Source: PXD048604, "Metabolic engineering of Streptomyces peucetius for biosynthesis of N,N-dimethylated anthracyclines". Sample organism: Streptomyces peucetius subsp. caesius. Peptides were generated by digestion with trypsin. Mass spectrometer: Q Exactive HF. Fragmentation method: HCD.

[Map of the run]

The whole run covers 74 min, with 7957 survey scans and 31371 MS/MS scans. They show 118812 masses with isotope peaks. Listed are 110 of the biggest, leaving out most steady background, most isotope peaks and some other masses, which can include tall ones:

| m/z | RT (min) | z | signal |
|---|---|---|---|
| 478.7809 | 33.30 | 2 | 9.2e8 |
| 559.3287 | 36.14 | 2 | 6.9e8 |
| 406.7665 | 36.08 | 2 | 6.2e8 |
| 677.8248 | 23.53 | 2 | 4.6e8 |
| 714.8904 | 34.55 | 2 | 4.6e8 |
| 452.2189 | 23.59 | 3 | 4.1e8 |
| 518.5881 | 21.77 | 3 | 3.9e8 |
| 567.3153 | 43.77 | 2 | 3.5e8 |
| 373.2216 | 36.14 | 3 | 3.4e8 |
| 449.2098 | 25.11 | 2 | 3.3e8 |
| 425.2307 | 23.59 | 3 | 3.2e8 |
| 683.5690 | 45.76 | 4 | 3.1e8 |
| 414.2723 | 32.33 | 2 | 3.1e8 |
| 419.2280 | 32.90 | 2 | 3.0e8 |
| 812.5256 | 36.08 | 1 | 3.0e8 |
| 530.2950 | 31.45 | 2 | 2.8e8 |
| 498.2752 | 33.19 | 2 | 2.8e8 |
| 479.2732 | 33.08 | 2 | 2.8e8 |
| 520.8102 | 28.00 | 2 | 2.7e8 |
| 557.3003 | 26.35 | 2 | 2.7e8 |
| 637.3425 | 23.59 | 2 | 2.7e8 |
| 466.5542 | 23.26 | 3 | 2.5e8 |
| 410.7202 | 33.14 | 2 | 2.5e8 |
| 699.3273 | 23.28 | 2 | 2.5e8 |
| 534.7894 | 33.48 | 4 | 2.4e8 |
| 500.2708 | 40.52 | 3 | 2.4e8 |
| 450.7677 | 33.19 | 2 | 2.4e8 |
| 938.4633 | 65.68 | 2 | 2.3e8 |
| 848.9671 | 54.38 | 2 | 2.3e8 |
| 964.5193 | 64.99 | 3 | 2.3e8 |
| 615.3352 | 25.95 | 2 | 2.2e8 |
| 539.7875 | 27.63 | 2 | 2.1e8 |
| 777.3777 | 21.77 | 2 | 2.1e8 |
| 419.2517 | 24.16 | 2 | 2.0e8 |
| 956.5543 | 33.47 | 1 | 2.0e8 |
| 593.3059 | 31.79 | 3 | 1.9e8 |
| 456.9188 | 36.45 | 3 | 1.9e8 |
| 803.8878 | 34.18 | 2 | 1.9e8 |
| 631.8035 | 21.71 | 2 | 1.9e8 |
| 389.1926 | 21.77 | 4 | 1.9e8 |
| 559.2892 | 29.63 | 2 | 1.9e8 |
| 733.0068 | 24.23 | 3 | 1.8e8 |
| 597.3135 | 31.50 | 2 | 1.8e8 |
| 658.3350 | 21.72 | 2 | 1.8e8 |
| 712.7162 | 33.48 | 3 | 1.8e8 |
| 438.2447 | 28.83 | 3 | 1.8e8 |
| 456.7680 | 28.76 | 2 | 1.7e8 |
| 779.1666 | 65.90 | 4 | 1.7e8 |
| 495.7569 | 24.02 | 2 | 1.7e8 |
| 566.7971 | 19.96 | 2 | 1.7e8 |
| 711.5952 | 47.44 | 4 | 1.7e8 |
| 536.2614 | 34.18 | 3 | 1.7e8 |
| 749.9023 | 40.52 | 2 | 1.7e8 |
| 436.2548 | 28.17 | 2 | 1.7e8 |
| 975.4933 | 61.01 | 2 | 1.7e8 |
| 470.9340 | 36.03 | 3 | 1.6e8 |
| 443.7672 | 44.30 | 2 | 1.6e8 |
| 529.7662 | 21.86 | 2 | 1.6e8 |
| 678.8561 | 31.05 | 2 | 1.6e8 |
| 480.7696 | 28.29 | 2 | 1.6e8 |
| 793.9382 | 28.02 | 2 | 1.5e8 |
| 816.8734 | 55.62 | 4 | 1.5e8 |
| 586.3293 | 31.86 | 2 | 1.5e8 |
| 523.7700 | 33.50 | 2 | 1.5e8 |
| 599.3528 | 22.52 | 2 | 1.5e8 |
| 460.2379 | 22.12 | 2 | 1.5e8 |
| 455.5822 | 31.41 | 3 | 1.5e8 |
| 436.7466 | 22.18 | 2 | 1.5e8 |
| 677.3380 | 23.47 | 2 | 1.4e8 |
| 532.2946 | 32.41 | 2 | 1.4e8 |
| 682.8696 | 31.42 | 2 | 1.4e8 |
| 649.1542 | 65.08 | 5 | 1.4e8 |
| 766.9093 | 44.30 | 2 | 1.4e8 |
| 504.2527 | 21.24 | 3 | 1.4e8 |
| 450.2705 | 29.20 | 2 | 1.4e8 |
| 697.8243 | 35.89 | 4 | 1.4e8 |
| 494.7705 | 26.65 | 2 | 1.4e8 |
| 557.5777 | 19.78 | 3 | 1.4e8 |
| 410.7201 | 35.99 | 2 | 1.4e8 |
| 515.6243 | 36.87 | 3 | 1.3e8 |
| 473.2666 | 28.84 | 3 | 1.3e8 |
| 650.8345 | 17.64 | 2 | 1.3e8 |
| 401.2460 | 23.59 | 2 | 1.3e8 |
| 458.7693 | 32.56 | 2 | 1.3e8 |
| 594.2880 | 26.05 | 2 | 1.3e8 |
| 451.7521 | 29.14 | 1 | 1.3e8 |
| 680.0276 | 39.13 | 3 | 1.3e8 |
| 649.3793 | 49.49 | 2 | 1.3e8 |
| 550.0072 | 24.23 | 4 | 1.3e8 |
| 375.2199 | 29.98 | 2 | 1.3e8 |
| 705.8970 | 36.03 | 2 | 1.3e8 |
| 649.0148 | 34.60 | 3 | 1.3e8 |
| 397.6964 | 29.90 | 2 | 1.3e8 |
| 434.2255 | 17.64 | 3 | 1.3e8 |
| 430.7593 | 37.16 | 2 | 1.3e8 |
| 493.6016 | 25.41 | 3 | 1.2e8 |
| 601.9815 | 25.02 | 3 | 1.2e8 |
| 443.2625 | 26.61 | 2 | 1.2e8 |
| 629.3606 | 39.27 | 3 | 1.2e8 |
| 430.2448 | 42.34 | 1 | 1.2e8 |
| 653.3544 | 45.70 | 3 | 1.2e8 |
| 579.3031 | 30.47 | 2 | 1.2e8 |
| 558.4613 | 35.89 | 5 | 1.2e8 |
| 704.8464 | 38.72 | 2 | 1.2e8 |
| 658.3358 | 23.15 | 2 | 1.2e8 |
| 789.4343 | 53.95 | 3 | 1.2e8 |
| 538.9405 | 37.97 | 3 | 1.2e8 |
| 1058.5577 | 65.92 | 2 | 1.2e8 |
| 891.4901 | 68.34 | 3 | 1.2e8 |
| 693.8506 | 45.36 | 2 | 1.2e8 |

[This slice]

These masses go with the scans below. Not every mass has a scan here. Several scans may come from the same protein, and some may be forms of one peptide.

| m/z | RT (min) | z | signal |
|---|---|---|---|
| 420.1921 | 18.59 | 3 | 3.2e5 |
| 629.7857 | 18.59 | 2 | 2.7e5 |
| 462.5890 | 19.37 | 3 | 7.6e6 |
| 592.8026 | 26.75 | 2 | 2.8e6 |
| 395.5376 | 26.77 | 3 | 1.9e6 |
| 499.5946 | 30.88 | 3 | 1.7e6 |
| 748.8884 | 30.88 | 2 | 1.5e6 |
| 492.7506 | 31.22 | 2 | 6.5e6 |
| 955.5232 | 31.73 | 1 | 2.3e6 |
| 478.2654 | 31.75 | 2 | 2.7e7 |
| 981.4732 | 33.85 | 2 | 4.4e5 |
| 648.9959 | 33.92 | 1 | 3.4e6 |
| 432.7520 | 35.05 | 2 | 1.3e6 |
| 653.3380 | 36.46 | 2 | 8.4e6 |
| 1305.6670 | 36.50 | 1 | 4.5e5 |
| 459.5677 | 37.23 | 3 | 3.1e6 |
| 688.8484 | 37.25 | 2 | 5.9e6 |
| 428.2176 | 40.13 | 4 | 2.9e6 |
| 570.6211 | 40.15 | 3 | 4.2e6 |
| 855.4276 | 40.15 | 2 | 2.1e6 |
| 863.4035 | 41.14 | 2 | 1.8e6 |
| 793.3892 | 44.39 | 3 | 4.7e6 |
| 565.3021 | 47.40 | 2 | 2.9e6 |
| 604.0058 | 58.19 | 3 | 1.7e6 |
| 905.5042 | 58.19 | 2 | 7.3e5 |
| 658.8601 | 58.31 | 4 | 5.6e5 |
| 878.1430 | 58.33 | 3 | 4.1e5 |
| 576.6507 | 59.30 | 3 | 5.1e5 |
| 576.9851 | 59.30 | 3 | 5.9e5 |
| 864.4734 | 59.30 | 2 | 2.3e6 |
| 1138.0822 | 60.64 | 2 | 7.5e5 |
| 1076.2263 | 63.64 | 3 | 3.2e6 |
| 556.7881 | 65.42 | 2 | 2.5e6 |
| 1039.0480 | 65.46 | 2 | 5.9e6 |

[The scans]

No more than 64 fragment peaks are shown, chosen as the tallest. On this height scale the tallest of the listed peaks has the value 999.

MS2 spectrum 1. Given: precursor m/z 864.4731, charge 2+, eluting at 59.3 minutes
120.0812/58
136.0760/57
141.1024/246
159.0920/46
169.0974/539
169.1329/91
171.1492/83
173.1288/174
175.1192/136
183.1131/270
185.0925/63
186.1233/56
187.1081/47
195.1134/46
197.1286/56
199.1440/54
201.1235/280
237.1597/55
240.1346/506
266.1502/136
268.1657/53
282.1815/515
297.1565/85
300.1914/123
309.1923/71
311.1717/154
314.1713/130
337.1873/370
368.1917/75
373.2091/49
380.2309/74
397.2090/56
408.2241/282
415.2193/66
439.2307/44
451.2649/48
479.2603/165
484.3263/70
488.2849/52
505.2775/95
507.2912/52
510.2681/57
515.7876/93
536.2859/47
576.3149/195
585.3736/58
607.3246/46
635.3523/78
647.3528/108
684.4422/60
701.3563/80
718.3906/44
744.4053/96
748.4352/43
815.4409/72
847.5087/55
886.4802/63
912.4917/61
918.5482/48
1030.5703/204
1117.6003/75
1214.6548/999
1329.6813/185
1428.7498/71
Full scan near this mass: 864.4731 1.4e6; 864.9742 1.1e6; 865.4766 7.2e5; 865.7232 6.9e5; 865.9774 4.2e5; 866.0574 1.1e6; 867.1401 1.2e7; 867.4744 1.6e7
Proposed sequence: VTVVDPSPNALFALER
Confidence: 99%
Assigned peaks: 175.1192 y_1 +R | 488.2849 y_4 +ALE | 635.3523 y_5 +F | 748.4352 y_6 +L | 1030.5703 y_9 +PNA | 515.7876 y_9^2+ | 1117.6003 y_10 +S | 1214.6548 y_11 +P | 1329.6813 y_12 +D | 1428.7498 y_13 +V | 201.1235 b_2 +VT | 300.1914 b_3 +V | 183.1131 b_2-18 | 282.1815 b_3-18 | 173.1288 a_2 | 314.1713 VVD internal | 415.2193 TVVD internal | 120.0812 imm(F)

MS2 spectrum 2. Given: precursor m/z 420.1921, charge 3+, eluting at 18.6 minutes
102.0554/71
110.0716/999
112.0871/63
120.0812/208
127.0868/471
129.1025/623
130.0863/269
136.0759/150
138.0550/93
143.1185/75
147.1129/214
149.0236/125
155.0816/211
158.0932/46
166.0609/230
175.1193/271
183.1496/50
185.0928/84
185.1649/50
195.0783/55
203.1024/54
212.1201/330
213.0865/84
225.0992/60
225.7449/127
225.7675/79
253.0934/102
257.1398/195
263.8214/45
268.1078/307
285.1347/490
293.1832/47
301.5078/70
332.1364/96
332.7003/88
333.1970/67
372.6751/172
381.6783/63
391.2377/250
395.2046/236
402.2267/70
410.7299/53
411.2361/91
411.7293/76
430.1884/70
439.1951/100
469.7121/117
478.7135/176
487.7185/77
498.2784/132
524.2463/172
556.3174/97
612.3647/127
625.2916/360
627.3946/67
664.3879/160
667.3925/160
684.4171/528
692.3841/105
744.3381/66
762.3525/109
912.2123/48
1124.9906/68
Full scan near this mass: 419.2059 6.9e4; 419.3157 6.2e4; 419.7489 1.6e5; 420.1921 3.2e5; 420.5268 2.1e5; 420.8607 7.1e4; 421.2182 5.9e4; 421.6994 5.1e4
Proposed sequence: FHPDHTEGYR
Confidence: 99%
Assigned peaks: 175.1193 y_1 +R | 395.2046 y_3 +GY | 524.2463 y_4 +E | 625.2916 y_5 +T | 762.3525 y_6 +H | 381.6783 y_6^2+ | 439.1951 y_7^2+ +D | 487.7185 y_8^2+ +P | 285.1347 b_2 +FH | 158.0932 y_1-17 | 744.3381 y_6-18 | 372.6751 y_6-18^2+ | 430.1884 y_7-18^2+ | 478.7135 y_8-18^2+ | 257.1398 a_2 | 102.0554 imm(E) | 110.0716 imm(H) | 112.0871 imm(R-17) | 120.0812 imm(F) | 136.0759 imm(Y)

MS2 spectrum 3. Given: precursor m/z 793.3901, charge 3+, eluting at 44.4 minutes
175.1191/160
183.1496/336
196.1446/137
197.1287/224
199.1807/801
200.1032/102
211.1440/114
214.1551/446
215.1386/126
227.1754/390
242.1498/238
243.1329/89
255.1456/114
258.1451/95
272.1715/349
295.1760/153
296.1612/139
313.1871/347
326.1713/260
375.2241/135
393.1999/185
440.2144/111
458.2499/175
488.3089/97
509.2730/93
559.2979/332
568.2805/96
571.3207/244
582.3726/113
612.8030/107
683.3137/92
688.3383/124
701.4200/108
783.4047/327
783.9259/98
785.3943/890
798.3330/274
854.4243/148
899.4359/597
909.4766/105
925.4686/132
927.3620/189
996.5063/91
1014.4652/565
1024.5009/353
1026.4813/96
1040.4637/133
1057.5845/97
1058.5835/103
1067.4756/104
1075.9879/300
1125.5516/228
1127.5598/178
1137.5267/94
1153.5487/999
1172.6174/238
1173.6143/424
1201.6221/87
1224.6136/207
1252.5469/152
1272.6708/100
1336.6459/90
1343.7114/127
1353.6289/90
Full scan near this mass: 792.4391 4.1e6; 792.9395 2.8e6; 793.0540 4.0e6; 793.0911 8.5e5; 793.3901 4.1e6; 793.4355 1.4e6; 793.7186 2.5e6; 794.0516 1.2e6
Proposed sequence: none found

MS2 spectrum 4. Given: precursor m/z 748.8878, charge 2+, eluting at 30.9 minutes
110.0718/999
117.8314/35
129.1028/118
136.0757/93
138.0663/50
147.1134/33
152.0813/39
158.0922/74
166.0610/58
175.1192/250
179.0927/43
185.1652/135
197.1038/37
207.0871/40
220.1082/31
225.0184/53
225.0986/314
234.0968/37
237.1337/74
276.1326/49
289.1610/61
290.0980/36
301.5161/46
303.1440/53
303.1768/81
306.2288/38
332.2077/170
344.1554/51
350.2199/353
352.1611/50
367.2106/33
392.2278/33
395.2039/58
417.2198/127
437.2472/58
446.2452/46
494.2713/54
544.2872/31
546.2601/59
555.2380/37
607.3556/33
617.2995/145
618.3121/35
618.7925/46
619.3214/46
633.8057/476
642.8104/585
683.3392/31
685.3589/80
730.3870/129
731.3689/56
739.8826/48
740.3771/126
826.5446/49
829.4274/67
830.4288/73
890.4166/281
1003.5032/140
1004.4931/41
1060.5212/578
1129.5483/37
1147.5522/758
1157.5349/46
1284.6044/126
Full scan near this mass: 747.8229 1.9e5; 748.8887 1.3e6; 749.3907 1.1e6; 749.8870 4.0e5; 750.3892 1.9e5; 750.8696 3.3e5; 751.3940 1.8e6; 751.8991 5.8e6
Proposed sequence: LVHSGLC[Carbamidomethyl]LAEQGGR
Confidence: 99%
Assigned peaks: 175.1192 y_1 +R | 289.1610 y_3 +GG | 417.2198 y_4 +Q | 546.2601 y_5 +E | 617.2995 y_6 +A | 730.3870 y_7 +L | 890.4166 y_8 +C[Carbamidomethyl] | 1003.5032 y_9 +L | 1060.5212 y_10 +G | 1147.5522 y_11 +S | 1284.6044 y_12 +H | 642.8104 y_12^2+ | 350.2199 b_3 +LVH | 437.2472 b_4 +S | 494.2713 b_5 +G | 607.3556 b_6 +L | 158.0922 y_1-17 | 1129.5483 y_11-18 | 633.8057 y_12-18^2+ | 683.3392 y_13-18^2+ | 332.2077 b_3-18 | 185.1652 a_2 | 739.8826 precursor-18^2+ | 740.3771 precursor-17^2+ | 197.1038 HS-28 internal | 207.0871 HS-18 internal | 225.0986 HS internal | 237.1337 VH internal | 395.2039 HSGL internal | 110.0718 imm(H)

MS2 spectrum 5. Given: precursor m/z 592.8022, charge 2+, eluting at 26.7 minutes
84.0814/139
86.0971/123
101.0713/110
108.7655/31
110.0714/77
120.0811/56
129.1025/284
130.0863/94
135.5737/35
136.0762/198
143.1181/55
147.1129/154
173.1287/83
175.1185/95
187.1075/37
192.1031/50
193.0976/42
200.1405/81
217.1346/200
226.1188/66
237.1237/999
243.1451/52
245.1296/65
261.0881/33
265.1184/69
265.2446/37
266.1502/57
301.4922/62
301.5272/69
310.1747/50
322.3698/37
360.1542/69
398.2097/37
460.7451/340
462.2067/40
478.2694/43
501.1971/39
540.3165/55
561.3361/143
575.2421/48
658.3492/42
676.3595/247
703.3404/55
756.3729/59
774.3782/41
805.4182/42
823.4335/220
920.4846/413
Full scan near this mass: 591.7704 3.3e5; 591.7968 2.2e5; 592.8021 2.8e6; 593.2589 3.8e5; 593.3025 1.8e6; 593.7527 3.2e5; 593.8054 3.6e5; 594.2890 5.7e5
Proposed sequence: TYPFDTNKAK
Confidence: 99%
Assigned peaks: 147.1129 y_1 +K | 561.3361 y_5 | 676.3595 y_6 +D | 823.4335 y_7 +F | 920.4846 y_8 +P | 460.7451 y_8^2+ | 265.1184 b_2 +TY | 129.1025 y_1-18 | 130.0863 y_1-17 | 200.1405 y_2-18 | 658.3492 y_6-18 | 805.4182 y_7-18 | 237.1237 a_2 | 217.1346 PF-28 internal | 243.1451 NK internal | 245.1296 PF internal | 360.1542 PFD internal | 575.2421 PFDTN internal | 703.3404 PFDTNK internal | 84.0814 imm(K-17) | 120.0811 imm(F) | 136.0762 imm(Y)

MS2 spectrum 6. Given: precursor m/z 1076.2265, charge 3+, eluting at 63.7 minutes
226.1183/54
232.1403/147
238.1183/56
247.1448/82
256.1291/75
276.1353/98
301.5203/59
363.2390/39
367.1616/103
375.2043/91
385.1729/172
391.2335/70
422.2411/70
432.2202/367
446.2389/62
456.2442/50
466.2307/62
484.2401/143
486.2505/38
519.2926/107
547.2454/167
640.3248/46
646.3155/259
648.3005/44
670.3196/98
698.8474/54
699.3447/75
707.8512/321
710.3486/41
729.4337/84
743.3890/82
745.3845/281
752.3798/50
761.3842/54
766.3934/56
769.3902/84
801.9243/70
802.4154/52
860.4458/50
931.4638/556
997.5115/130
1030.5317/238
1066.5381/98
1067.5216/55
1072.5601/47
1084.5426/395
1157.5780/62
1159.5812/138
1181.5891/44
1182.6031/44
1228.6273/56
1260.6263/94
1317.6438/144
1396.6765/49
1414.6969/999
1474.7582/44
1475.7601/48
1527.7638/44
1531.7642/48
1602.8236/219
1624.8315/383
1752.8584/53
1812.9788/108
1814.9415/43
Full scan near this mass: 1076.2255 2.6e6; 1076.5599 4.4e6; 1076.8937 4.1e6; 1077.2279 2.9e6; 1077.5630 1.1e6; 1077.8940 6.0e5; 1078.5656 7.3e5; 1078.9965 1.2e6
Proposed sequence: VFQASDLVHSPPPVGAPLPGTEVWVVDAEGR
Confidence: 99%
Assigned peaks: 232.1403 y_2 +GR | 432.2202 y_4 +AE | 547.2454 y_5 +D | 646.3155 y_6 +V | 745.3845 y_7 +V | 931.4638 y_8 +W | 466.2307 y_8^2+ | 1030.5317 y_9 +V | 1159.5812 y_10 +E | 1260.6263 y_11 +T | 1317.6438 y_12 +G | 1414.6969 y_13 +P | 707.8512 y_13^2+ | 1527.7638 y_14 +L | 1624.8315 y_15 +P | 247.1448 b_2 +VF | 375.2043 b_3 +Q | 446.2389 b_4 +A | 648.3005 b_6 +SD | 761.3842 b_7 +L | 860.4458 b_8 +V | 997.5115 b_9 +H | 1084.5426 b_10 +S | 1181.5891 b_11 +P | 1474.7582 b_14 +PPV | 766.3934 b_15^2+ +G | 1602.8236 b_16 +A | 801.9243 b_16^2+ | 1812.9788 b_18 +PL | 1396.6765 y_13-18 | 698.8474 y_13-18^2+ | 699.3447 y_13-17^2+ | 1066.5381 b_10-18 | 1067.5216 b_10-17 | 226.1183 GAP internal | 238.1183 PGT-18 internal | 256.1291 PGT internal | 276.1353 FQ internal | 385.1729 PGTE internal | 391.2335 PPPV internal | 422.2411 PPVGA internal | 484.2401 PGTEV internal | 519.2926 PPPVGA internal | 670.3196 PGTEVW internal | 1475.7601 b_14 M+1

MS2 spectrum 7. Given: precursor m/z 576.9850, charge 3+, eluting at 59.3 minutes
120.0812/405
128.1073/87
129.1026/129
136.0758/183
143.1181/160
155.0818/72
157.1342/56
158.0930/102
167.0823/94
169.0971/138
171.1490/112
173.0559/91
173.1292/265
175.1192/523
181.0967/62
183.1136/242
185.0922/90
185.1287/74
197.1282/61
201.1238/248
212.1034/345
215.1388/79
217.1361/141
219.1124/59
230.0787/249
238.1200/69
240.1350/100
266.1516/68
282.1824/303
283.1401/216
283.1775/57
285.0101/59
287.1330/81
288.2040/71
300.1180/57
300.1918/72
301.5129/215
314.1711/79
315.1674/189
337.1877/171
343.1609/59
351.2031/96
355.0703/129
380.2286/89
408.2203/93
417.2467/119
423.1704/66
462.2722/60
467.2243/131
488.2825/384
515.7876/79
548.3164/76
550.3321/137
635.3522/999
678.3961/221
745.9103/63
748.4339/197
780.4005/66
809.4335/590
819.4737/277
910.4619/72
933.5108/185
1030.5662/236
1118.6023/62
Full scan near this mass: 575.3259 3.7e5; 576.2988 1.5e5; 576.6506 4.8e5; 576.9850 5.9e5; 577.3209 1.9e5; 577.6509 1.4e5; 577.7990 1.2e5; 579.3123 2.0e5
Proposed sequence: VTVVDPSPNALFALER with an M+1 precursor
Confidence: 99%
Assigned peaks: 175.1192 y_1 +R | 417.2467 y_3 +LE | 488.2825 y_4 +A | 635.3522 y_5 +F | 748.4339 y_6 +L | 819.4737 y_7 +A | 933.5108 y_8 +N | 1030.5662 y_9 +P | 515.7876 y_9^2+ | 201.1238 b_2 +VT | 300.1918 b_3 +V | 158.0930 y_1-17 | 287.1330 y_2-17 | 183.1136 b_2-18 | 282.1824 b_3-18 | 173.1292 a_2 | 157.1342 AL-28 internal | 167.0823 PS-18 internal | 185.0922 PS internal | 185.1287 AL internal | 212.1034 PN internal | 219.1124 FA internal | 283.1401 PNA internal | 300.1180 DPS internal | 314.1711 VVD internal | 467.2243 PSPNA internal | 120.0812 imm(F)

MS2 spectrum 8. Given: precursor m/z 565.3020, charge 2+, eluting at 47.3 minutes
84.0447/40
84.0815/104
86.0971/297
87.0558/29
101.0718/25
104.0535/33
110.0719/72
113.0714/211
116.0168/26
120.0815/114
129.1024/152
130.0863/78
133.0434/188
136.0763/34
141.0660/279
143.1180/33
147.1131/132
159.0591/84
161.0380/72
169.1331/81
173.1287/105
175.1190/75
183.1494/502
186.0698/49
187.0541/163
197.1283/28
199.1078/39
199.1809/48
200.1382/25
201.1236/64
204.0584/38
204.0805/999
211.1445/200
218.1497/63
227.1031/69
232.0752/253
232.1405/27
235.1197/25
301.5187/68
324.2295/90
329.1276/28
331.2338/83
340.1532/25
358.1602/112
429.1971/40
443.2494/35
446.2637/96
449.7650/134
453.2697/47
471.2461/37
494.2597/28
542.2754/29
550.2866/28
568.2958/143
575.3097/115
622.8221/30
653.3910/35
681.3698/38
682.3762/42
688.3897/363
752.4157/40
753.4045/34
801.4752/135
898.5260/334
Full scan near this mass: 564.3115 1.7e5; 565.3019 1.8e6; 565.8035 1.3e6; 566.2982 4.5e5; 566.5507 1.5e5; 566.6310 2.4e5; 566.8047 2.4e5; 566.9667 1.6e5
Proposed sequence: C[Carbamidomethyl]APILEDLAK
Confidence: 99%
Assigned peaks: 147.1131 y_1 +K | 218.1497 y_2 +A | 331.2338 y_3 +L | 446.2637 y_4 +D | 575.3097 y_5 +E | 688.3897 y_6 +L | 801.4752 y_7 +I | 898.5260 y_8 +P | 449.7650 y_8^2+ | 232.0752 b_2 +C[Carbamidomethyl]A | 329.1276 b_3 +P | 129.1024 y_1-18 | 130.0863 y_1-17 | 200.1382 y_2-18 | 201.1236 y_2-17 | 133.0434 a_1 | 204.0805 a_2 | 183.1494 PI-28 internal | 211.1445 PI internal | 324.2295 PIL internal | 340.1532 LED-18 internal | 358.1602 LED internal | 429.1971 EDLA internal | 453.2697 PILE internal | 471.2461 ILED internal | 568.2958 PILED internal | 84.0447 imm(E-18) | 84.0815 imm(K-17) | 86.0971 imm(L/I)

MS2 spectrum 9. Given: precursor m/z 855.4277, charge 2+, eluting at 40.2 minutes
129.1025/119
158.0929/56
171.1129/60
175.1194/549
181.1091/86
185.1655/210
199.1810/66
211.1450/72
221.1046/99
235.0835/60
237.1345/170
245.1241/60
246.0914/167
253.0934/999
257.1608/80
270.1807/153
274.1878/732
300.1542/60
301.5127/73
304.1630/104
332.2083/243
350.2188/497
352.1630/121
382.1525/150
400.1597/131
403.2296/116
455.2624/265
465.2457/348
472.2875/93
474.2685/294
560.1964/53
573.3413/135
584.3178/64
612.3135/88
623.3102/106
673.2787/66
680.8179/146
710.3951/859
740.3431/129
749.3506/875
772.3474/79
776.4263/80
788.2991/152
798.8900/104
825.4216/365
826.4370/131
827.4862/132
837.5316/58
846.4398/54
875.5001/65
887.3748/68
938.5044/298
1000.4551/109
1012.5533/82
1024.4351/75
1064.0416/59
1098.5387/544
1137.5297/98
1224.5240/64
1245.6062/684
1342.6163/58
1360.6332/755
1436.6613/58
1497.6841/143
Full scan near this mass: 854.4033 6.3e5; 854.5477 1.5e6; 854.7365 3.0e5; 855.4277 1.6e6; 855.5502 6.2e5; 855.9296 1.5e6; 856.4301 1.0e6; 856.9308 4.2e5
Proposed sequence: LVHDFC[Carbamidomethyl]LDHVAEVR
Confidence: 99%
Assigned peaks: 175.1194 y_1 +R | 274.1878 y_2 +V | 403.2296 y_3 +E | 474.2685 y_4 +A | 573.3413 y_5 +V | 710.3951 y_6 +H | 825.4216 y_7 +D | 938.5044 y_8 +L | 1098.5387 y_9 +C[Carbamidomethyl] | 1245.6062 y_10 +F | 623.3102 y_10^2+ | 1360.6332 y_11 +D | 680.8179 y_11^2+ | 1497.6841 y_12 +H | 749.3506 y_12^2+ | 798.8900 y_13^2+ +V | 350.2188 b_3 +LVH | 465.2457 b_4 +D | 612.3135 b_5 +F | 772.3474 b_6 +C[Carbamidomethyl] | 1000.4551 b_8 +LD | 1137.5297 b_9 +H | 1436.6613 b_12 +VAE | 158.0929 y_1-17 | 257.1608 y_2-17 | 1342.6163 y_11-18 | 740.3431 y_12-18^2+ | 332.2083 b_3-18 | 185.1655 a_2 | 584.3178 a_5 | 171.1129 VA internal | 237.1345 VH internal | 253.0934 HD internal | 300.1542 VAE internal | 352.1630 VHD internal | 400.1597 HDF internal | 560.1964 HDFC[Carbamidomethyl] internal

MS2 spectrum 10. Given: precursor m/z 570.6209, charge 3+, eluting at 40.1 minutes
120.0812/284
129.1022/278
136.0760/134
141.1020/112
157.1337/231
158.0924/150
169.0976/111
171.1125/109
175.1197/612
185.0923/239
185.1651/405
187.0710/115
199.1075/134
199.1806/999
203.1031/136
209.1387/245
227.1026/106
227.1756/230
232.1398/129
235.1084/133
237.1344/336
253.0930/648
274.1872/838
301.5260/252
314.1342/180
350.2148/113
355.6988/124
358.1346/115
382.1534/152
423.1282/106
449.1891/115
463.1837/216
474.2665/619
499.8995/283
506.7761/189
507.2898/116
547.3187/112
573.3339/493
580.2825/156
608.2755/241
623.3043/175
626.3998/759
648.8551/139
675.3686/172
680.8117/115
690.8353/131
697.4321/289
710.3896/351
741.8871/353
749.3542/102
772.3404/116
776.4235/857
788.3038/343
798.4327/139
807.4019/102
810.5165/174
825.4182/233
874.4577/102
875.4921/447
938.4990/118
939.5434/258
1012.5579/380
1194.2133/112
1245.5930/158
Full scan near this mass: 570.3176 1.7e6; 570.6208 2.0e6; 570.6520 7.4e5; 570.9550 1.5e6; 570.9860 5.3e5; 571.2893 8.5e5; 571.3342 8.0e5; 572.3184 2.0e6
The same neutral mass as scan 9, at another charge and at about the same time. Shared peaks include that scan's y_5, y_6, y_7, y_8, y_10, y_10^2+, y_11^2+ and y_12^2+.
Proposed sequence: LVHDFC[Carbamidomethyl]LDHVAEVR
Confidence: 99%
Assigned peaks: 175.1197 y_1 +R | 274.1872 y_2 +V | 474.2665 y_4 +AE | 573.3339 y_5 +V | 710.3896 y_6 +H | 355.6988 y_6^2+ | 825.4182 y_7 +D | 938.4990 y_8 +L | 1245.5930 y_10 +FC[Carbamidomethyl] | 623.3043 y_10^2+ | 680.8117 y_11^2+ +D | 749.3542 y_12^2+ +H | 499.8995 y_12^3+ | 350.2148 b_3 +LVH | 772.3404 b_6 +DFC[Carbamidomethyl] | 158.0924 y_1-17 | 807.4019 y_7-18 | 185.1651 a_2 | 423.1282 DFC[Carbamidomethyl] internal | 120.0812 imm(F)

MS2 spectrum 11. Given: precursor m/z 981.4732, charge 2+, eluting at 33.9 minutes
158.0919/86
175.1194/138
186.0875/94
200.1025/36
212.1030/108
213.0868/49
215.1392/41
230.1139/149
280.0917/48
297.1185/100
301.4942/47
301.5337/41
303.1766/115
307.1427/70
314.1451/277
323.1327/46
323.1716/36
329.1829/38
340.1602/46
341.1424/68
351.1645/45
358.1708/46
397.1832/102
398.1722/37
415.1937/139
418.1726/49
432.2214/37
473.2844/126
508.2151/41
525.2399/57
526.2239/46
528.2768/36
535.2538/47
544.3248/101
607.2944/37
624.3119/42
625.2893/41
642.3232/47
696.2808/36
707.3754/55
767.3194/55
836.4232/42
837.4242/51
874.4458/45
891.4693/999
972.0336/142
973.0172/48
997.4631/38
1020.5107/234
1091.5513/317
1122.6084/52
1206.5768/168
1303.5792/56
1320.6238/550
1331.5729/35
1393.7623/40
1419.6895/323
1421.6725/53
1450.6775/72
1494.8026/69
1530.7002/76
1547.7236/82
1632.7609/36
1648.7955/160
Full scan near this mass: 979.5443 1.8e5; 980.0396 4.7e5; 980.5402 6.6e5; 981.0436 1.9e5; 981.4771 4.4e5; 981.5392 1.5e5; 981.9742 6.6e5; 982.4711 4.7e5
Proposed sequence: NAQTQVNDAEPSYAGLGAR
Confidence: 99%
Assigned peaks: 175.1194 y_1 +R | 303.1766 y_3 +GA | 473.2844 y_5 +GL | 544.3248 y_6 +A | 891.4693 y_9 +PSY | 1020.5107 y_10 +E | 1091.5513 y_11 +A | 1206.5768 y_12 +D | 1320.6238 y_13 +N | 1419.6895 y_14 +V | 1648.7955 y_16 +TQ | 186.0875 b_2 +NA | 314.1451 b_3 +Q | 415.1937 b_4 +T | 642.3232 b_6 +QV | 874.4458 y_9-17 | 297.1185 b_3-17 | 397.1832 b_4-18 | 398.1722 b_4-17 | 525.2399 b_5-18 | 526.2239 b_5-17 | 624.3119 b_6-18 | 625.2893 b_6-17 | 158.0919 a_2 | 200.1025 AQ internal | 212.1030 QT-18 internal | 230.1139 QT internal | 329.1829 TQV internal | 340.1602 QTQ-18 internal | 358.1708 QTQ internal

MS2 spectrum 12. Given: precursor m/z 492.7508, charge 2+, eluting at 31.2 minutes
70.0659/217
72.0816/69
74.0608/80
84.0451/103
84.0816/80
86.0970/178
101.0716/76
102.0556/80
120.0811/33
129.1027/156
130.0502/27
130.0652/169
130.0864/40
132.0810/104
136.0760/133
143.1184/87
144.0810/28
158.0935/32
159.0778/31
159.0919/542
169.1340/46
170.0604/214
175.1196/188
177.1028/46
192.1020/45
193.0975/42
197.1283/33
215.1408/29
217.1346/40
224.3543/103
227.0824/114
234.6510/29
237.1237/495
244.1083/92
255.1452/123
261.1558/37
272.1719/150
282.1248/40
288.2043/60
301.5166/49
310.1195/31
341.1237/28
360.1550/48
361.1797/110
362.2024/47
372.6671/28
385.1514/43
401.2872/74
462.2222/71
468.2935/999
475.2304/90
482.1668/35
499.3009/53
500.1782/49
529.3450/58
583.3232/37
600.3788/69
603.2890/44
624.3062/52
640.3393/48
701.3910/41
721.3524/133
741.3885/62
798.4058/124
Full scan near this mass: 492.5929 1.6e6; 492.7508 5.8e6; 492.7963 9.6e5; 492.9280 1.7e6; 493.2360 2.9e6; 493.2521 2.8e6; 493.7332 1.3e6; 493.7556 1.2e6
Proposed sequence: WGTGDPVPR
Confidence: 99%
Assigned peaks: 175.1196 y_1 +R | 272.1719 y_2 +P | 468.2935 y_4 +PV | 234.6510 y_4^2+ | 583.3232 y_5 +D | 640.3393 y_6 +G | 741.3885 y_7 +T | 798.4058 y_8 +G | 244.1083 b_2 +WG | 158.0935 y_1-17 | 255.1452 y_2-17 | 159.0778 GT internal | 169.1340 PV-28 internal | 197.1283 PV internal | 70.0659 imm(P) | 72.0816 imm(V) | 74.0608 imm(T) | 159.0919 imm(W)

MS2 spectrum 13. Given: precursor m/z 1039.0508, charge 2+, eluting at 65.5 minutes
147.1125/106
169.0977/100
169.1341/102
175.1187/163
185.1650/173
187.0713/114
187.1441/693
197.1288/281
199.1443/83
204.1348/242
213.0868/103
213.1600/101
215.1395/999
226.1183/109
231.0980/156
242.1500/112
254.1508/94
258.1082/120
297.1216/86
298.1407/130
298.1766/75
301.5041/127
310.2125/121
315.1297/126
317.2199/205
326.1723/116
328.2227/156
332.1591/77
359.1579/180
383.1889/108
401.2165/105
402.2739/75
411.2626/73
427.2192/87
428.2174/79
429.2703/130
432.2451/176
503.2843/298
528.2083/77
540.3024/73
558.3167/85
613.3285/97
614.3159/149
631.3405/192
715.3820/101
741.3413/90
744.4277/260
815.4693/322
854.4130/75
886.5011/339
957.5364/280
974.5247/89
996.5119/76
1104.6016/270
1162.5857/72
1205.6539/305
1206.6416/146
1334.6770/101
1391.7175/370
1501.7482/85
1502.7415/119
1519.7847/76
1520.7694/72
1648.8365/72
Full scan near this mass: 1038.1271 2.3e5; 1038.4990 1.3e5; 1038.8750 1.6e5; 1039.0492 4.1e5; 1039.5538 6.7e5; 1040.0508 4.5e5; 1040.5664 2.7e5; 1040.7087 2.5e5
Proposed sequence: TLLTEQGETFAAALQADLGK
Confidence: 99%
Assigned peaks: 147.1125 y_1 +K | 204.1348 y_2 +G | 317.2199 y_3 +L | 432.2451 y_4 +D | 503.2843 y_5 +A | 631.3405 y_6 +Q | 744.4277 y_7 +L | 815.4693 y_8 +A | 886.5011 y_9 +A | 957.5364 y_10 +A | 1104.6016 y_11 +F | 1205.6539 y_12 +T | 1334.6770 y_13 +E | 1391.7175 y_14 +G | 1519.7847 y_15 +Q | 1648.8365 y_16 +E | 215.1395 b_2 +TL | 328.2227 b_3 +L | 429.2703 b_4 +T | 558.3167 b_5 +E | 613.3285 y_6-18 | 614.3159 y_6-17 | 1501.7482 y_15-18 | 1502.7415 y_15-17 | 197.1288 b_2-18 | 310.2125 b_3-18 | 411.2626 b_4-18 | 540.3024 b_5-18 | 854.4130 b_8-18 | 187.1441 a_2 | 187.0713 GE internal | 213.0868 TE-18 internal | 231.0980 TE internal | 242.1500 LQ internal | 258.1082 EQ internal | 297.1216 EQG-18 internal | 315.1297 EQG internal | 359.1579 TEQ internal | 428.2174 LQAD internal

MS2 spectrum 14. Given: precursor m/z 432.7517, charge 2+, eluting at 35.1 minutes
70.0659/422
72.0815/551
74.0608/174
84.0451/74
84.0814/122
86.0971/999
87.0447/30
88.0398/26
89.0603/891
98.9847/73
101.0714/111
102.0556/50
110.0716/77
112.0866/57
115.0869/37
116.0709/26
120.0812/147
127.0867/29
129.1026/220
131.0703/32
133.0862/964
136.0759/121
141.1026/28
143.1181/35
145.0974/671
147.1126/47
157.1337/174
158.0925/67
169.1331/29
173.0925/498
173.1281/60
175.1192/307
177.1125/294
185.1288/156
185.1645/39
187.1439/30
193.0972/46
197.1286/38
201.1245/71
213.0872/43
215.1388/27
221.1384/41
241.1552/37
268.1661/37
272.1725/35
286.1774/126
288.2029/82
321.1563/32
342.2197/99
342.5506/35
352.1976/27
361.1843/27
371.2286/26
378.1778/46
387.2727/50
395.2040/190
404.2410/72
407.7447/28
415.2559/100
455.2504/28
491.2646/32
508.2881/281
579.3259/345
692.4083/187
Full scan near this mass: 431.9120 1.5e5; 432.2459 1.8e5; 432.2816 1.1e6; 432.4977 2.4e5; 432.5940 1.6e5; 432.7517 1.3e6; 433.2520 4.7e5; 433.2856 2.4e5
Proposed sequence: TALALGYR
Confidence: 99%
Assigned peaks: 175.1192 y_1 +R | 395.2040 y_3 +GY | 508.2881 y_4 +L | 579.3259 y_5 +A | 692.4083 y_6 +L | 173.0925 b_2 +TA | 286.1774 b_3 +L | 158.0925 y_1-17 | 321.1563 y_2-17 | 378.1778 y_3-17 | 491.2646 y_4-17 | 268.1661 b_3-18 | 74.0608 a_1 | 145.0974 a_2 | 157.1337 AL-28 internal | 185.1288 AL internal | 86.0971 imm(L/I) | 112.0866 imm(R-17) | 136.0759 imm(Y)

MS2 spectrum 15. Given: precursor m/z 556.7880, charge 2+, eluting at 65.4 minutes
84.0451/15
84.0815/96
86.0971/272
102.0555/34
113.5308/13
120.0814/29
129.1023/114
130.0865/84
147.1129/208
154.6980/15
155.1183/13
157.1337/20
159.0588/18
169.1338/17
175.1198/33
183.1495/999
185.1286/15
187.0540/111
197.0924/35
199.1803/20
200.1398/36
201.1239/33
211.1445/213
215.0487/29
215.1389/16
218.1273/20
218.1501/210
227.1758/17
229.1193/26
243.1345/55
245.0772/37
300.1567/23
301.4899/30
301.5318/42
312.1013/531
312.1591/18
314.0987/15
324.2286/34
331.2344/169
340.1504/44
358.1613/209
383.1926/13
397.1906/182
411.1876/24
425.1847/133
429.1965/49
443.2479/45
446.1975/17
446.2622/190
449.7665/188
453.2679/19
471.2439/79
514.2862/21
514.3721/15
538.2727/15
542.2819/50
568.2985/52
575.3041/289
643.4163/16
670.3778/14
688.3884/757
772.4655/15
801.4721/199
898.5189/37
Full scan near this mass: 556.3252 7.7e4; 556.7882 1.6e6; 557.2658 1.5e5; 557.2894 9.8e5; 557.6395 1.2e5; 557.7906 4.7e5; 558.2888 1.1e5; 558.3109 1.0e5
Compared with scan 8, the neutral mass is about 17.03 Da lighter. The peaks in common include scan 8's y_2, y_3, y_4, y_5, y_6, y_7, y_8 and y_8^2+. Shifted by that mass: that scan's b_2 to 215.0487, b_3 to 312.1013.
Proposed sequence: C[Pyro-carbamidomethyl]APILEDLAK
Confidence: 75%
Assigned peaks: 147.1129 y_1 +K | 218.1501 y_2 +A | 331.2344 y_3 +L | 446.2622 y_4 +D | 575.3041 y_5 +E | 688.3884 y_6 +L | 801.4721 y_7 +I | 898.5189 y_8 +P | 449.7665 y_8^2+ | 215.0487 b_2 +C[Pyro-carbamidomethyl]A | 312.1013 b_3 +P | 425.1847 b_4 +I | 538.2727 b_5 +L | 129.1023 y_1-18 | 130.0865 y_1-17 | 200.1398 y_2-18 | 201.1239 y_2-17 | 670.3778 y_6-18 | 187.0540 a_2 | 397.1906 a_4 | 157.1337 LA-28 internal | 183.1495 PI-28 internal | 185.1286 LA internal | 199.1803 IL-28 internal | 211.1445 PI internal | 215.1389 LE-28 internal | 227.1758 IL internal | 229.1193 DL internal | 243.1345 LE internal | 245.0772 ED internal | 300.1567 DLA internal | 324.2286 PIL internal | 340.1504 LED-18 internal | 358.1613 LED internal | 429.1965 EDLA internal | 453.2679 PILE internal | 471.2439 ILED internal | 568.2985 PILED internal | 84.0451 imm(E-18) | 84.0815 imm(K-17) | 86.0971 imm(L/I) | 102.0555 imm(E)

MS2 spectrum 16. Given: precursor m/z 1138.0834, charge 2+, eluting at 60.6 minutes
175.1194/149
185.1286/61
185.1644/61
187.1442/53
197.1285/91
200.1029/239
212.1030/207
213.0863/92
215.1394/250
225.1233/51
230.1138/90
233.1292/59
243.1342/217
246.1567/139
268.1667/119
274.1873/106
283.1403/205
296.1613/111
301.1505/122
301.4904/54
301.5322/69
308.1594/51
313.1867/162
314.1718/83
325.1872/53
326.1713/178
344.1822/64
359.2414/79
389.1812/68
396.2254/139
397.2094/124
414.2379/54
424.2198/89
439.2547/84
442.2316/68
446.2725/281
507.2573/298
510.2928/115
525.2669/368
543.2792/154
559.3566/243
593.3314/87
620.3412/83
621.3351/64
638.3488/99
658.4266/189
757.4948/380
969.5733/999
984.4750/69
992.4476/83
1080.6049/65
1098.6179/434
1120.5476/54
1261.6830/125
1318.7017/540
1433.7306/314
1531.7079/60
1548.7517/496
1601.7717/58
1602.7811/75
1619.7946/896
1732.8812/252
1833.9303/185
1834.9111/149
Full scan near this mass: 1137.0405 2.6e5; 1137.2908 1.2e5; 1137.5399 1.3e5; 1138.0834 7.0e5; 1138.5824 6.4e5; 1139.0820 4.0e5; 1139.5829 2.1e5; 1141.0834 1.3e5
Proposed sequence: ELAQTIADDGYEPDVVLSIAR
Confidence: 99%
Assigned peaks: 175.1194 y_1 +R | 246.1567 y_2 +A | 359.2414 y_3 +I | 446.2725 y_4 +S | 559.3566 y_5 +L | 658.4266 y_6 +V | 757.4948 y_7 +V | 969.5733 y_9 +PD | 1098.6179 y_10 +E | 1261.6830 y_11 +Y | 1318.7017 y_12 +G | 1433.7306 y_13 +D | 1548.7517 y_14 +D | 1619.7946 y_15 +A | 1732.8812 y_16 +I | 1833.9303 y_17 +T | 243.1342 b_2 +EL | 314.1718 b_3 +A | 442.2316 b_4 +Q | 543.2792 b_5 +T | 1080.6049 y_10-18 | 1601.7717 y_15-18 | 1602.7811 y_15-17 | 225.1233 b_2-18 | 296.1613 b_3-18 | 424.2198 b_4-18 | 525.2669 b_5-18 | 638.3488 b_6-18 | 215.1394 a_2 | 414.2379 a_4 | 185.1286 LA internal | 200.1029 AQ internal | 212.1030 QT-18 internal | 213.0863 PD internal | 230.1138 QT internal | 283.1403 AQT-18 internal | 301.1505 AQT internal | 313.1867 LAQ internal

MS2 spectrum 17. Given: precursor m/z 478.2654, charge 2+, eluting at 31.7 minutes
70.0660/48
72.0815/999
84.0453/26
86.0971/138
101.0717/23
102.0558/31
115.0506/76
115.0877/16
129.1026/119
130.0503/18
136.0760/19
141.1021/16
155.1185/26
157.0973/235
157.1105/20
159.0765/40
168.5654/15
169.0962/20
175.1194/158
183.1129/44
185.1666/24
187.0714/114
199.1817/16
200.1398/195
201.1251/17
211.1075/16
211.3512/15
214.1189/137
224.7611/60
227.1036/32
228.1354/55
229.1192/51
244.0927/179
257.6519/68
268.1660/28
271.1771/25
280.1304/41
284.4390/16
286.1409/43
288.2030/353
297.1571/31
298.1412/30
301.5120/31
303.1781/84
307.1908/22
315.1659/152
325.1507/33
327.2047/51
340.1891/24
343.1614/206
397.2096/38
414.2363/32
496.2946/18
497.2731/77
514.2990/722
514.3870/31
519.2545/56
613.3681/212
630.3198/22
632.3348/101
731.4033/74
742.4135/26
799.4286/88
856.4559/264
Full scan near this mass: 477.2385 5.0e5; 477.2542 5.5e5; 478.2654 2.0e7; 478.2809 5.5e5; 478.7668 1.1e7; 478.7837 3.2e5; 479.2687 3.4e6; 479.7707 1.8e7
Proposed sequence: VGGEVPELR
Confidence: 99%
Assigned peaks: 175.1194 y_1 +R | 288.2030 y_2 +L | 514.2990 y_4 +PE | 257.6519 y_4^2+ | 613.3681 y_5 +V | 307.1908 y_5^2+ | 742.4135 y_6 +E | 799.4286 y_7 +G | 856.4559 y_8 +G | 157.0973 b_2 +VG | 214.1189 b_3 +G | 343.1614 b_4 +E | 157.1105 y_1-18 | 271.1771 y_2-17 | 497.2731 y_4-17 | 325.1507 b_4-18 | 129.1026 a_2 | 315.1659 a_4 | 115.0506 GG internal | 159.0765 GE-28 internal | 187.0714 GE internal | 201.1251 EV-28 internal | 211.1075 EV-18 internal | 227.1036 PE internal | 229.1192 EV internal | 244.0927 GGE internal | 286.1409 GEV internal | 340.1891 PEL internal | 70.0660 imm(P) | 72.0815 imm(V) | 84.0453 imm(E-18) | 86.0971 imm(L/I) | 102.0558 imm(E)

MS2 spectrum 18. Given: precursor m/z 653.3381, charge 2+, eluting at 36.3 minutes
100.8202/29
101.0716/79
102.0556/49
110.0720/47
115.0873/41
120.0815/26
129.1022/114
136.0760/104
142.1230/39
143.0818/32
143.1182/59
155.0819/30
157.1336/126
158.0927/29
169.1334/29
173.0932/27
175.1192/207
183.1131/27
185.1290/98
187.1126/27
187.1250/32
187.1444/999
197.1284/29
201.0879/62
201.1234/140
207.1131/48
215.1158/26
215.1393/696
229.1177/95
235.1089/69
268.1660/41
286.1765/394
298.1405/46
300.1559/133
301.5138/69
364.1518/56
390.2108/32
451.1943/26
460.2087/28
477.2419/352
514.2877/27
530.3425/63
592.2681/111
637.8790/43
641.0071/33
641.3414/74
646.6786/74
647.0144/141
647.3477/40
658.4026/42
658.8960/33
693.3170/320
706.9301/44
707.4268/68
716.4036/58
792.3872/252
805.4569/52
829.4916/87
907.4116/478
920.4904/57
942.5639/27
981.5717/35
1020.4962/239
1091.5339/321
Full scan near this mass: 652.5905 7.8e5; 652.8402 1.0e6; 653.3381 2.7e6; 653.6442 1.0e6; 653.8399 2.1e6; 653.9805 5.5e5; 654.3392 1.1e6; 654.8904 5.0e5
Proposed sequence: TLALDVTDSGSAR
Confidence: 99%
Assigned peaks: 175.1192 y_1 +R | 390.2108 y_4 +GSA | 477.2419 y_5 +S | 592.2681 y_6 +D | 693.3170 y_7 +T | 792.3872 y_8 +V | 907.4116 y_9 +D | 1020.4962 y_10 +L | 1091.5339 y_11 +A | 215.1393 b_2 +TL | 286.1765 b_3 +A | 514.2877 b_5 +LD | 158.0927 y_1-17 | 197.1284 b_2-18 | 268.1660 b_3-18 | 187.1444 a_2 | 157.1336 LA-28 internal | 183.1131 VT-18 internal | 185.1290 LA internal | 201.1234 VT internal | 229.1177 LD internal | 300.1559 ALD internal

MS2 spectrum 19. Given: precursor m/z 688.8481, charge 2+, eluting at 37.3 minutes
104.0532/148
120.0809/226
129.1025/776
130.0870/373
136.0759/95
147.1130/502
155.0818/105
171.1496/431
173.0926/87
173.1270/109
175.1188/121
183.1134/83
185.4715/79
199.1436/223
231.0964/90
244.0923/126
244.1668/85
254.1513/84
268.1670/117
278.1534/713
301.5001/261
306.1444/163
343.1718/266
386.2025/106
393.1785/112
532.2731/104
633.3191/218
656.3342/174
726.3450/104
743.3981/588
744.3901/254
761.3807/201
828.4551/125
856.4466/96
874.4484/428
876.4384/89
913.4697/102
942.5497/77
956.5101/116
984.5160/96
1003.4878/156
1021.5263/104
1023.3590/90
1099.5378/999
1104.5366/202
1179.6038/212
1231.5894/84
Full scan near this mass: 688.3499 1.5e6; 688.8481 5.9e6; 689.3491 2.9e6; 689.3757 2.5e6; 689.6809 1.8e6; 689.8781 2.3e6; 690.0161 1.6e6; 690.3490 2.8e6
Proposed sequence: RADLAESLGADMK
Confidence: 99%
Assigned peaks: 147.1130 y_1 +K | 278.1534 y_2 +M | 393.1785 y_3 +D | 343.1718 b_3 +RAD | 656.3342 b_6 +LAE | 856.4466 b_8 +SL | 913.4697 b_9 +G | 984.5160 b_10 +A | 1099.5378 b_11 +D | 129.1025 y_1-18 | 130.0870 y_1-17 | 726.3450 b_7-17 | 828.4551 a_8 | 956.5101 a_10 | 244.0923 GAD internal | 104.0532 imm(M)
Probably mixed in: VVSAFLQTSNSPK (2+), giving 199.1436 b_2 | 244.1668 y_2 | 532.2731 y_5 | 633.3191 y_6 | 761.3807 y_7 | 1021.5263 y_9 | 1179.6038 y_11

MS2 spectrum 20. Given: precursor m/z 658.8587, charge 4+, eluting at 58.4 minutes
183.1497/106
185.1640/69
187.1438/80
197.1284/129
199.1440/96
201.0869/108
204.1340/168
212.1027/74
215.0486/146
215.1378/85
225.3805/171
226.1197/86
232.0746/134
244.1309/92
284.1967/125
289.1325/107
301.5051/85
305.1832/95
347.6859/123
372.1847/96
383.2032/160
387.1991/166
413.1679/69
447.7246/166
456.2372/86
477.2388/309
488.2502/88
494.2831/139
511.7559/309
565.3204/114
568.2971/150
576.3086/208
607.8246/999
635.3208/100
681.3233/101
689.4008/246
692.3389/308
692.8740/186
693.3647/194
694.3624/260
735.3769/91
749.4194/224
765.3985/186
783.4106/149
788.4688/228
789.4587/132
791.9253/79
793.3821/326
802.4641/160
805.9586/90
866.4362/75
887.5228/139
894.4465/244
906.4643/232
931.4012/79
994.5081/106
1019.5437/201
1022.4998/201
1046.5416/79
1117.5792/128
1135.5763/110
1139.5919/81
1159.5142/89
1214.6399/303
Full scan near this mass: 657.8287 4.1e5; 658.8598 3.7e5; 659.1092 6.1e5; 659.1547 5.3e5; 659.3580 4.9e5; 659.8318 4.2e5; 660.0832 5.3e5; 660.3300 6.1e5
Proposed sequence: RHSLAEAEQLLGLPAEDVRELTGK
Confidence: 99%
Assigned peaks: 204.1340 y_2 +GK | 305.1832 y_3 +T | 1046.5416 y_9 | 1117.5792 y_10 +A | 1214.6399 y_11 +P | 607.8246 y_11^2+ | 692.8740 y_13^2+ +GL | 749.4194 y_14^2+ +L | 805.9586 y_15^2+ +L | 494.2831 b_4 | 565.3204 b_5 +A | 694.3624 b_6 +E | 347.6859 b_6^2+ | 765.3985 b_7 +A | 383.2032 b_7^2+ | 894.4465 b_8 +E | 447.7246 b_8^2+ | 1022.4998 b_9 +Q | 511.7559 b_9^2+ | 1135.5763 b_10 +L | 568.2971 b_10^2+ | 994.5081 a_9 | 187.1438 LT-28 internal | 197.1284 LT-18 internal | 201.0869 AE internal | 215.1378 LT internal | 284.1967 LLG internal | 413.1679 PAED internal

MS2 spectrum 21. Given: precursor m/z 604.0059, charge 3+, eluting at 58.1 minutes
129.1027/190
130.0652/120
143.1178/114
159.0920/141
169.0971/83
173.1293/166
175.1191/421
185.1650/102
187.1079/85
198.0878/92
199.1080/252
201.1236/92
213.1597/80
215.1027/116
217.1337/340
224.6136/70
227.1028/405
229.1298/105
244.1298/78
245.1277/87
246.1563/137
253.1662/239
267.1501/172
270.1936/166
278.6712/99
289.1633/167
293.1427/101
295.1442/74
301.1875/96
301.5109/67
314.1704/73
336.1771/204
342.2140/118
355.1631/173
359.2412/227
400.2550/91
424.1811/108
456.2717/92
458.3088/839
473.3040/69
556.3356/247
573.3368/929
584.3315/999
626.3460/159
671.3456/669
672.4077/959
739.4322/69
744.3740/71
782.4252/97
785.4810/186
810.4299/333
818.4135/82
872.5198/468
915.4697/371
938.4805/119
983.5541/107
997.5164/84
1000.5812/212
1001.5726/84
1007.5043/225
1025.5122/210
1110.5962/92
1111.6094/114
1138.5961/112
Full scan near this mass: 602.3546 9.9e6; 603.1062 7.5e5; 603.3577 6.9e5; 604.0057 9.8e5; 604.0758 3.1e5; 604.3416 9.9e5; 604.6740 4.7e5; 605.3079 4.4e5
Proposed sequence: LRWQPEQSLVDVLAR
Confidence: 99%
Assigned peaks: 175.1191 y_1 +R | 246.1563 y_2 +A | 359.2412 y_3 +L | 458.3088 y_4 +V | 573.3368 y_5 +D | 672.4077 y_6 +V | 785.4810 y_7 +L | 872.5198 y_8 +S | 1000.5812 y_9 +Q | 270.1936 b_2 +LR | 456.2717 b_3 +W | 584.3315 b_4 +Q | 810.4299 b_6 +PE | 938.4805 b_7 +Q | 1025.5122 b_8 +S | 1138.5961 b_9 +L | 229.1298 y_2-17 | 342.2140 y_3-17 | 983.5541 y_9-17 | 1111.6094 y_10-18 | 253.1662 b_2-17 | 1007.5043 b_8-18 | 556.3356 a_4 | 997.5164 a_8 | 173.1293 SL-28 internal | 185.1650 LV-28 internal | 187.1079 VD-28 internal | 199.1080 PE-28 internal | 201.1236 SL internal | 213.1597 LV internal | 215.1027 VD internal | 227.1028 PE internal | 314.1704 VDV internal | 355.1631 QPE internal | 159.0920 imm(W)

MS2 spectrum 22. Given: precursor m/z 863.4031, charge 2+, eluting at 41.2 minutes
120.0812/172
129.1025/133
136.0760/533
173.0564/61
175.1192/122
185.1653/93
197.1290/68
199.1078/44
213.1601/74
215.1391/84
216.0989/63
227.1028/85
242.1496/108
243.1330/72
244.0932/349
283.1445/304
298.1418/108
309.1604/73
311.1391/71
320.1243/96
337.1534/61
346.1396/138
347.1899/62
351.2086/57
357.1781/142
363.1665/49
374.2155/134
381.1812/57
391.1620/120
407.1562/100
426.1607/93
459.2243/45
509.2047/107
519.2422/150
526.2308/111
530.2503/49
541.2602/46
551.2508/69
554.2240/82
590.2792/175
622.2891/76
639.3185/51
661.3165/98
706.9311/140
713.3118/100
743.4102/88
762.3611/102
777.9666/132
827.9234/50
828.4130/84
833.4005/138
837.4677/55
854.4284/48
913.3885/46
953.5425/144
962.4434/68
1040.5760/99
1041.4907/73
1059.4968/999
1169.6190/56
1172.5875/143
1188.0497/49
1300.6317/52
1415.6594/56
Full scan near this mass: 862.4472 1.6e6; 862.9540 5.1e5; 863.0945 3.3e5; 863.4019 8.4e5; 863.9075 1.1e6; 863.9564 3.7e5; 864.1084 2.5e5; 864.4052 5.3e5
Proposed sequence: YFDGALPEATAAGDAEK
Confidence: 99%
Assigned peaks: 347.1899 y_3 +AEK | 519.2422 y_5 +GD | 590.2792 y_6 +A | 661.3165 y_7 +A | 762.3611 y_8 +T | 833.4005 y_9 +A | 962.4434 y_10 +E | 1059.4968 y_11 +P | 530.2503 y_11^2+ | 1172.5875 y_12 +L | 1300.6317 y_14 +GA | 1415.6594 y_15 +D | 311.1391 b_2 +YF | 426.1607 b_3 +D | 554.2240 b_5 +GA | 129.1025 y_1-18 | 1041.4907 y_11-18 | 283.1445 a_2 | 526.2308 a_5 | 173.0564 DG internal | 199.1078 PE-28 internal | 227.1028 PE internal | 242.1496 GAL internal | 244.0932 DGA internal | 298.1418 PEA internal | 320.1243 FDG internal | 357.1781 DGAL internal | 391.1620 FDGA internal | 541.2602 PEATAA internal | 120.0812 imm(F) | 136.0760 imm(Y)

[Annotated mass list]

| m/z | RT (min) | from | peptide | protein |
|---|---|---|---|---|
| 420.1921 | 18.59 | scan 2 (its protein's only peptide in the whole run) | FHPDHTEGYR | iolB (rests on one peptide) |
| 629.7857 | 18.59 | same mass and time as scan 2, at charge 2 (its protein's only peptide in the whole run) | FHPDHTEGYR | iolB (rests on one peptide) |
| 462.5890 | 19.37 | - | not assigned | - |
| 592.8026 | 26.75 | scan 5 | TYPFDTNKAK | - |
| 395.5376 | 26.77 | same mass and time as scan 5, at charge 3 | TYPFDTNKAK | - |
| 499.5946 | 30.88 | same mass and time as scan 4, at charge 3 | LVHSGLC[Carbamidomethyl]LAEQGGR | - |
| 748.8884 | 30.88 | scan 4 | LVHSGLC[Carbamidomethyl]LAEQGGR | - |
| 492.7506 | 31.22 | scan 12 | WGTGDPVPR | Methyltransferase (A0ABY6I3S8) |
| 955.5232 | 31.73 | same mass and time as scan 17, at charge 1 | VGGEVPELR | - |
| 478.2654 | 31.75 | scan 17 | VGGEVPELR | - |
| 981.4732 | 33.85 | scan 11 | NAQTQVNDAEPSYAGLGAR | - |
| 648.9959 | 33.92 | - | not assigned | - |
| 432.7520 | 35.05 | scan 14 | TALALGYR | - |
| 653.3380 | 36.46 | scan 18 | TLALDVTDSGSAR | - |
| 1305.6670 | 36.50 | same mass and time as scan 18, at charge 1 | TLALDVTDSGSAR | - |
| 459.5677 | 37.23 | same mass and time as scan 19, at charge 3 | RADLAESLGADMK | ABC transporter substrate-binding protein (A0ABY6IHL3) |
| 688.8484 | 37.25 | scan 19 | RADLAESLGADMK | ABC transporter substrate-binding protein (A0ABY6IHL3) |
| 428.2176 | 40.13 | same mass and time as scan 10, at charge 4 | LVHDFC[Carbamidomethyl]LDHVAEVR | Phosphoribosyltransferase (A0ABY6I8W2) |
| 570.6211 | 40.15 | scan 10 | LVHDFC[Carbamidomethyl]LDHVAEVR | Phosphoribosyltransferase (A0ABY6I8W2) |
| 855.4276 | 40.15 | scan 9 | LVHDFC[Carbamidomethyl]LDHVAEVR | Phosphoribosyltransferase (A0ABY6I8W2) |
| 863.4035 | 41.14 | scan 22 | YFDGALPEATAAGDAEK | - |
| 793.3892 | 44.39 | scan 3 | not assigned | - |
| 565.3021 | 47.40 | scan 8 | C[Carbamidomethyl]APILEDLAK | ABC transporter substrate-binding protein (A0ABY6IHL3) |
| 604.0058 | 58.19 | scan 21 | LRWQPEQSLVDVLAR | - |
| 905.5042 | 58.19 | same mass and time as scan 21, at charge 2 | LRWQPEQSLVDVLAR | - |
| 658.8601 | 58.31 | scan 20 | RHSLAEAEQLLGLPAEDVRELTGK | - |
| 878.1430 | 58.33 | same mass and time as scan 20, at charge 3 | RHSLAEAEQLLGLPAEDVRELTGK | - |
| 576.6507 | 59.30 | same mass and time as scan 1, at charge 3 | VTVVDPSPNALFALER | Methyltransferase (A0ABY6I3S8) |
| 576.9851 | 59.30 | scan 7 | VTVVDPSPNALFALER with an M+1 precursor | Methyltransferase (A0ABY6I3S8) |
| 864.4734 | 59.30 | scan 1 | VTVVDPSPNALFALER | Methyltransferase (A0ABY6I3S8) |
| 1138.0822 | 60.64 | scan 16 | ELAQTIADDGYEPDVVLSIAR | Phosphoribosyltransferase (A0ABY6I8W2) |
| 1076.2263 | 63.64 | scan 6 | VFQASDLVHSPPPVGAPLPGTEVWVVDAEGR | - |
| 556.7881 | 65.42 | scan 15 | C[Pyro-carbamidomethyl]APILEDLAK (uncertain) | ABC transporter substrate-binding protein (A0ABY6IHL3), if the peptide is right |
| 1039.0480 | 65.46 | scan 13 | TLLTEQGETFAAALQADLGK | - |

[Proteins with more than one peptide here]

- Scans 1, 7 and 12: 2 peptides of Methyltransferase (OGH68_09165, A0ABY6I3S8). These scans cover residues 68-83 and 179-187 of its 261 residues.
- Scans 8 and 19: 2 peptides of ABC transporter substrate-binding protein (OGH68_12665, A0ABY6IHL3). These scans cover residues 181-193 and 326-335 of its 344 residues. Scan 15 may belong here too.
- Scans 9, 10 and 16: 2 peptides of Phosphoribosyltransferase (OGH68_19510, A0ABY6I8W2). These scans cover residues 19-39 and 107-120 of its 165 residues.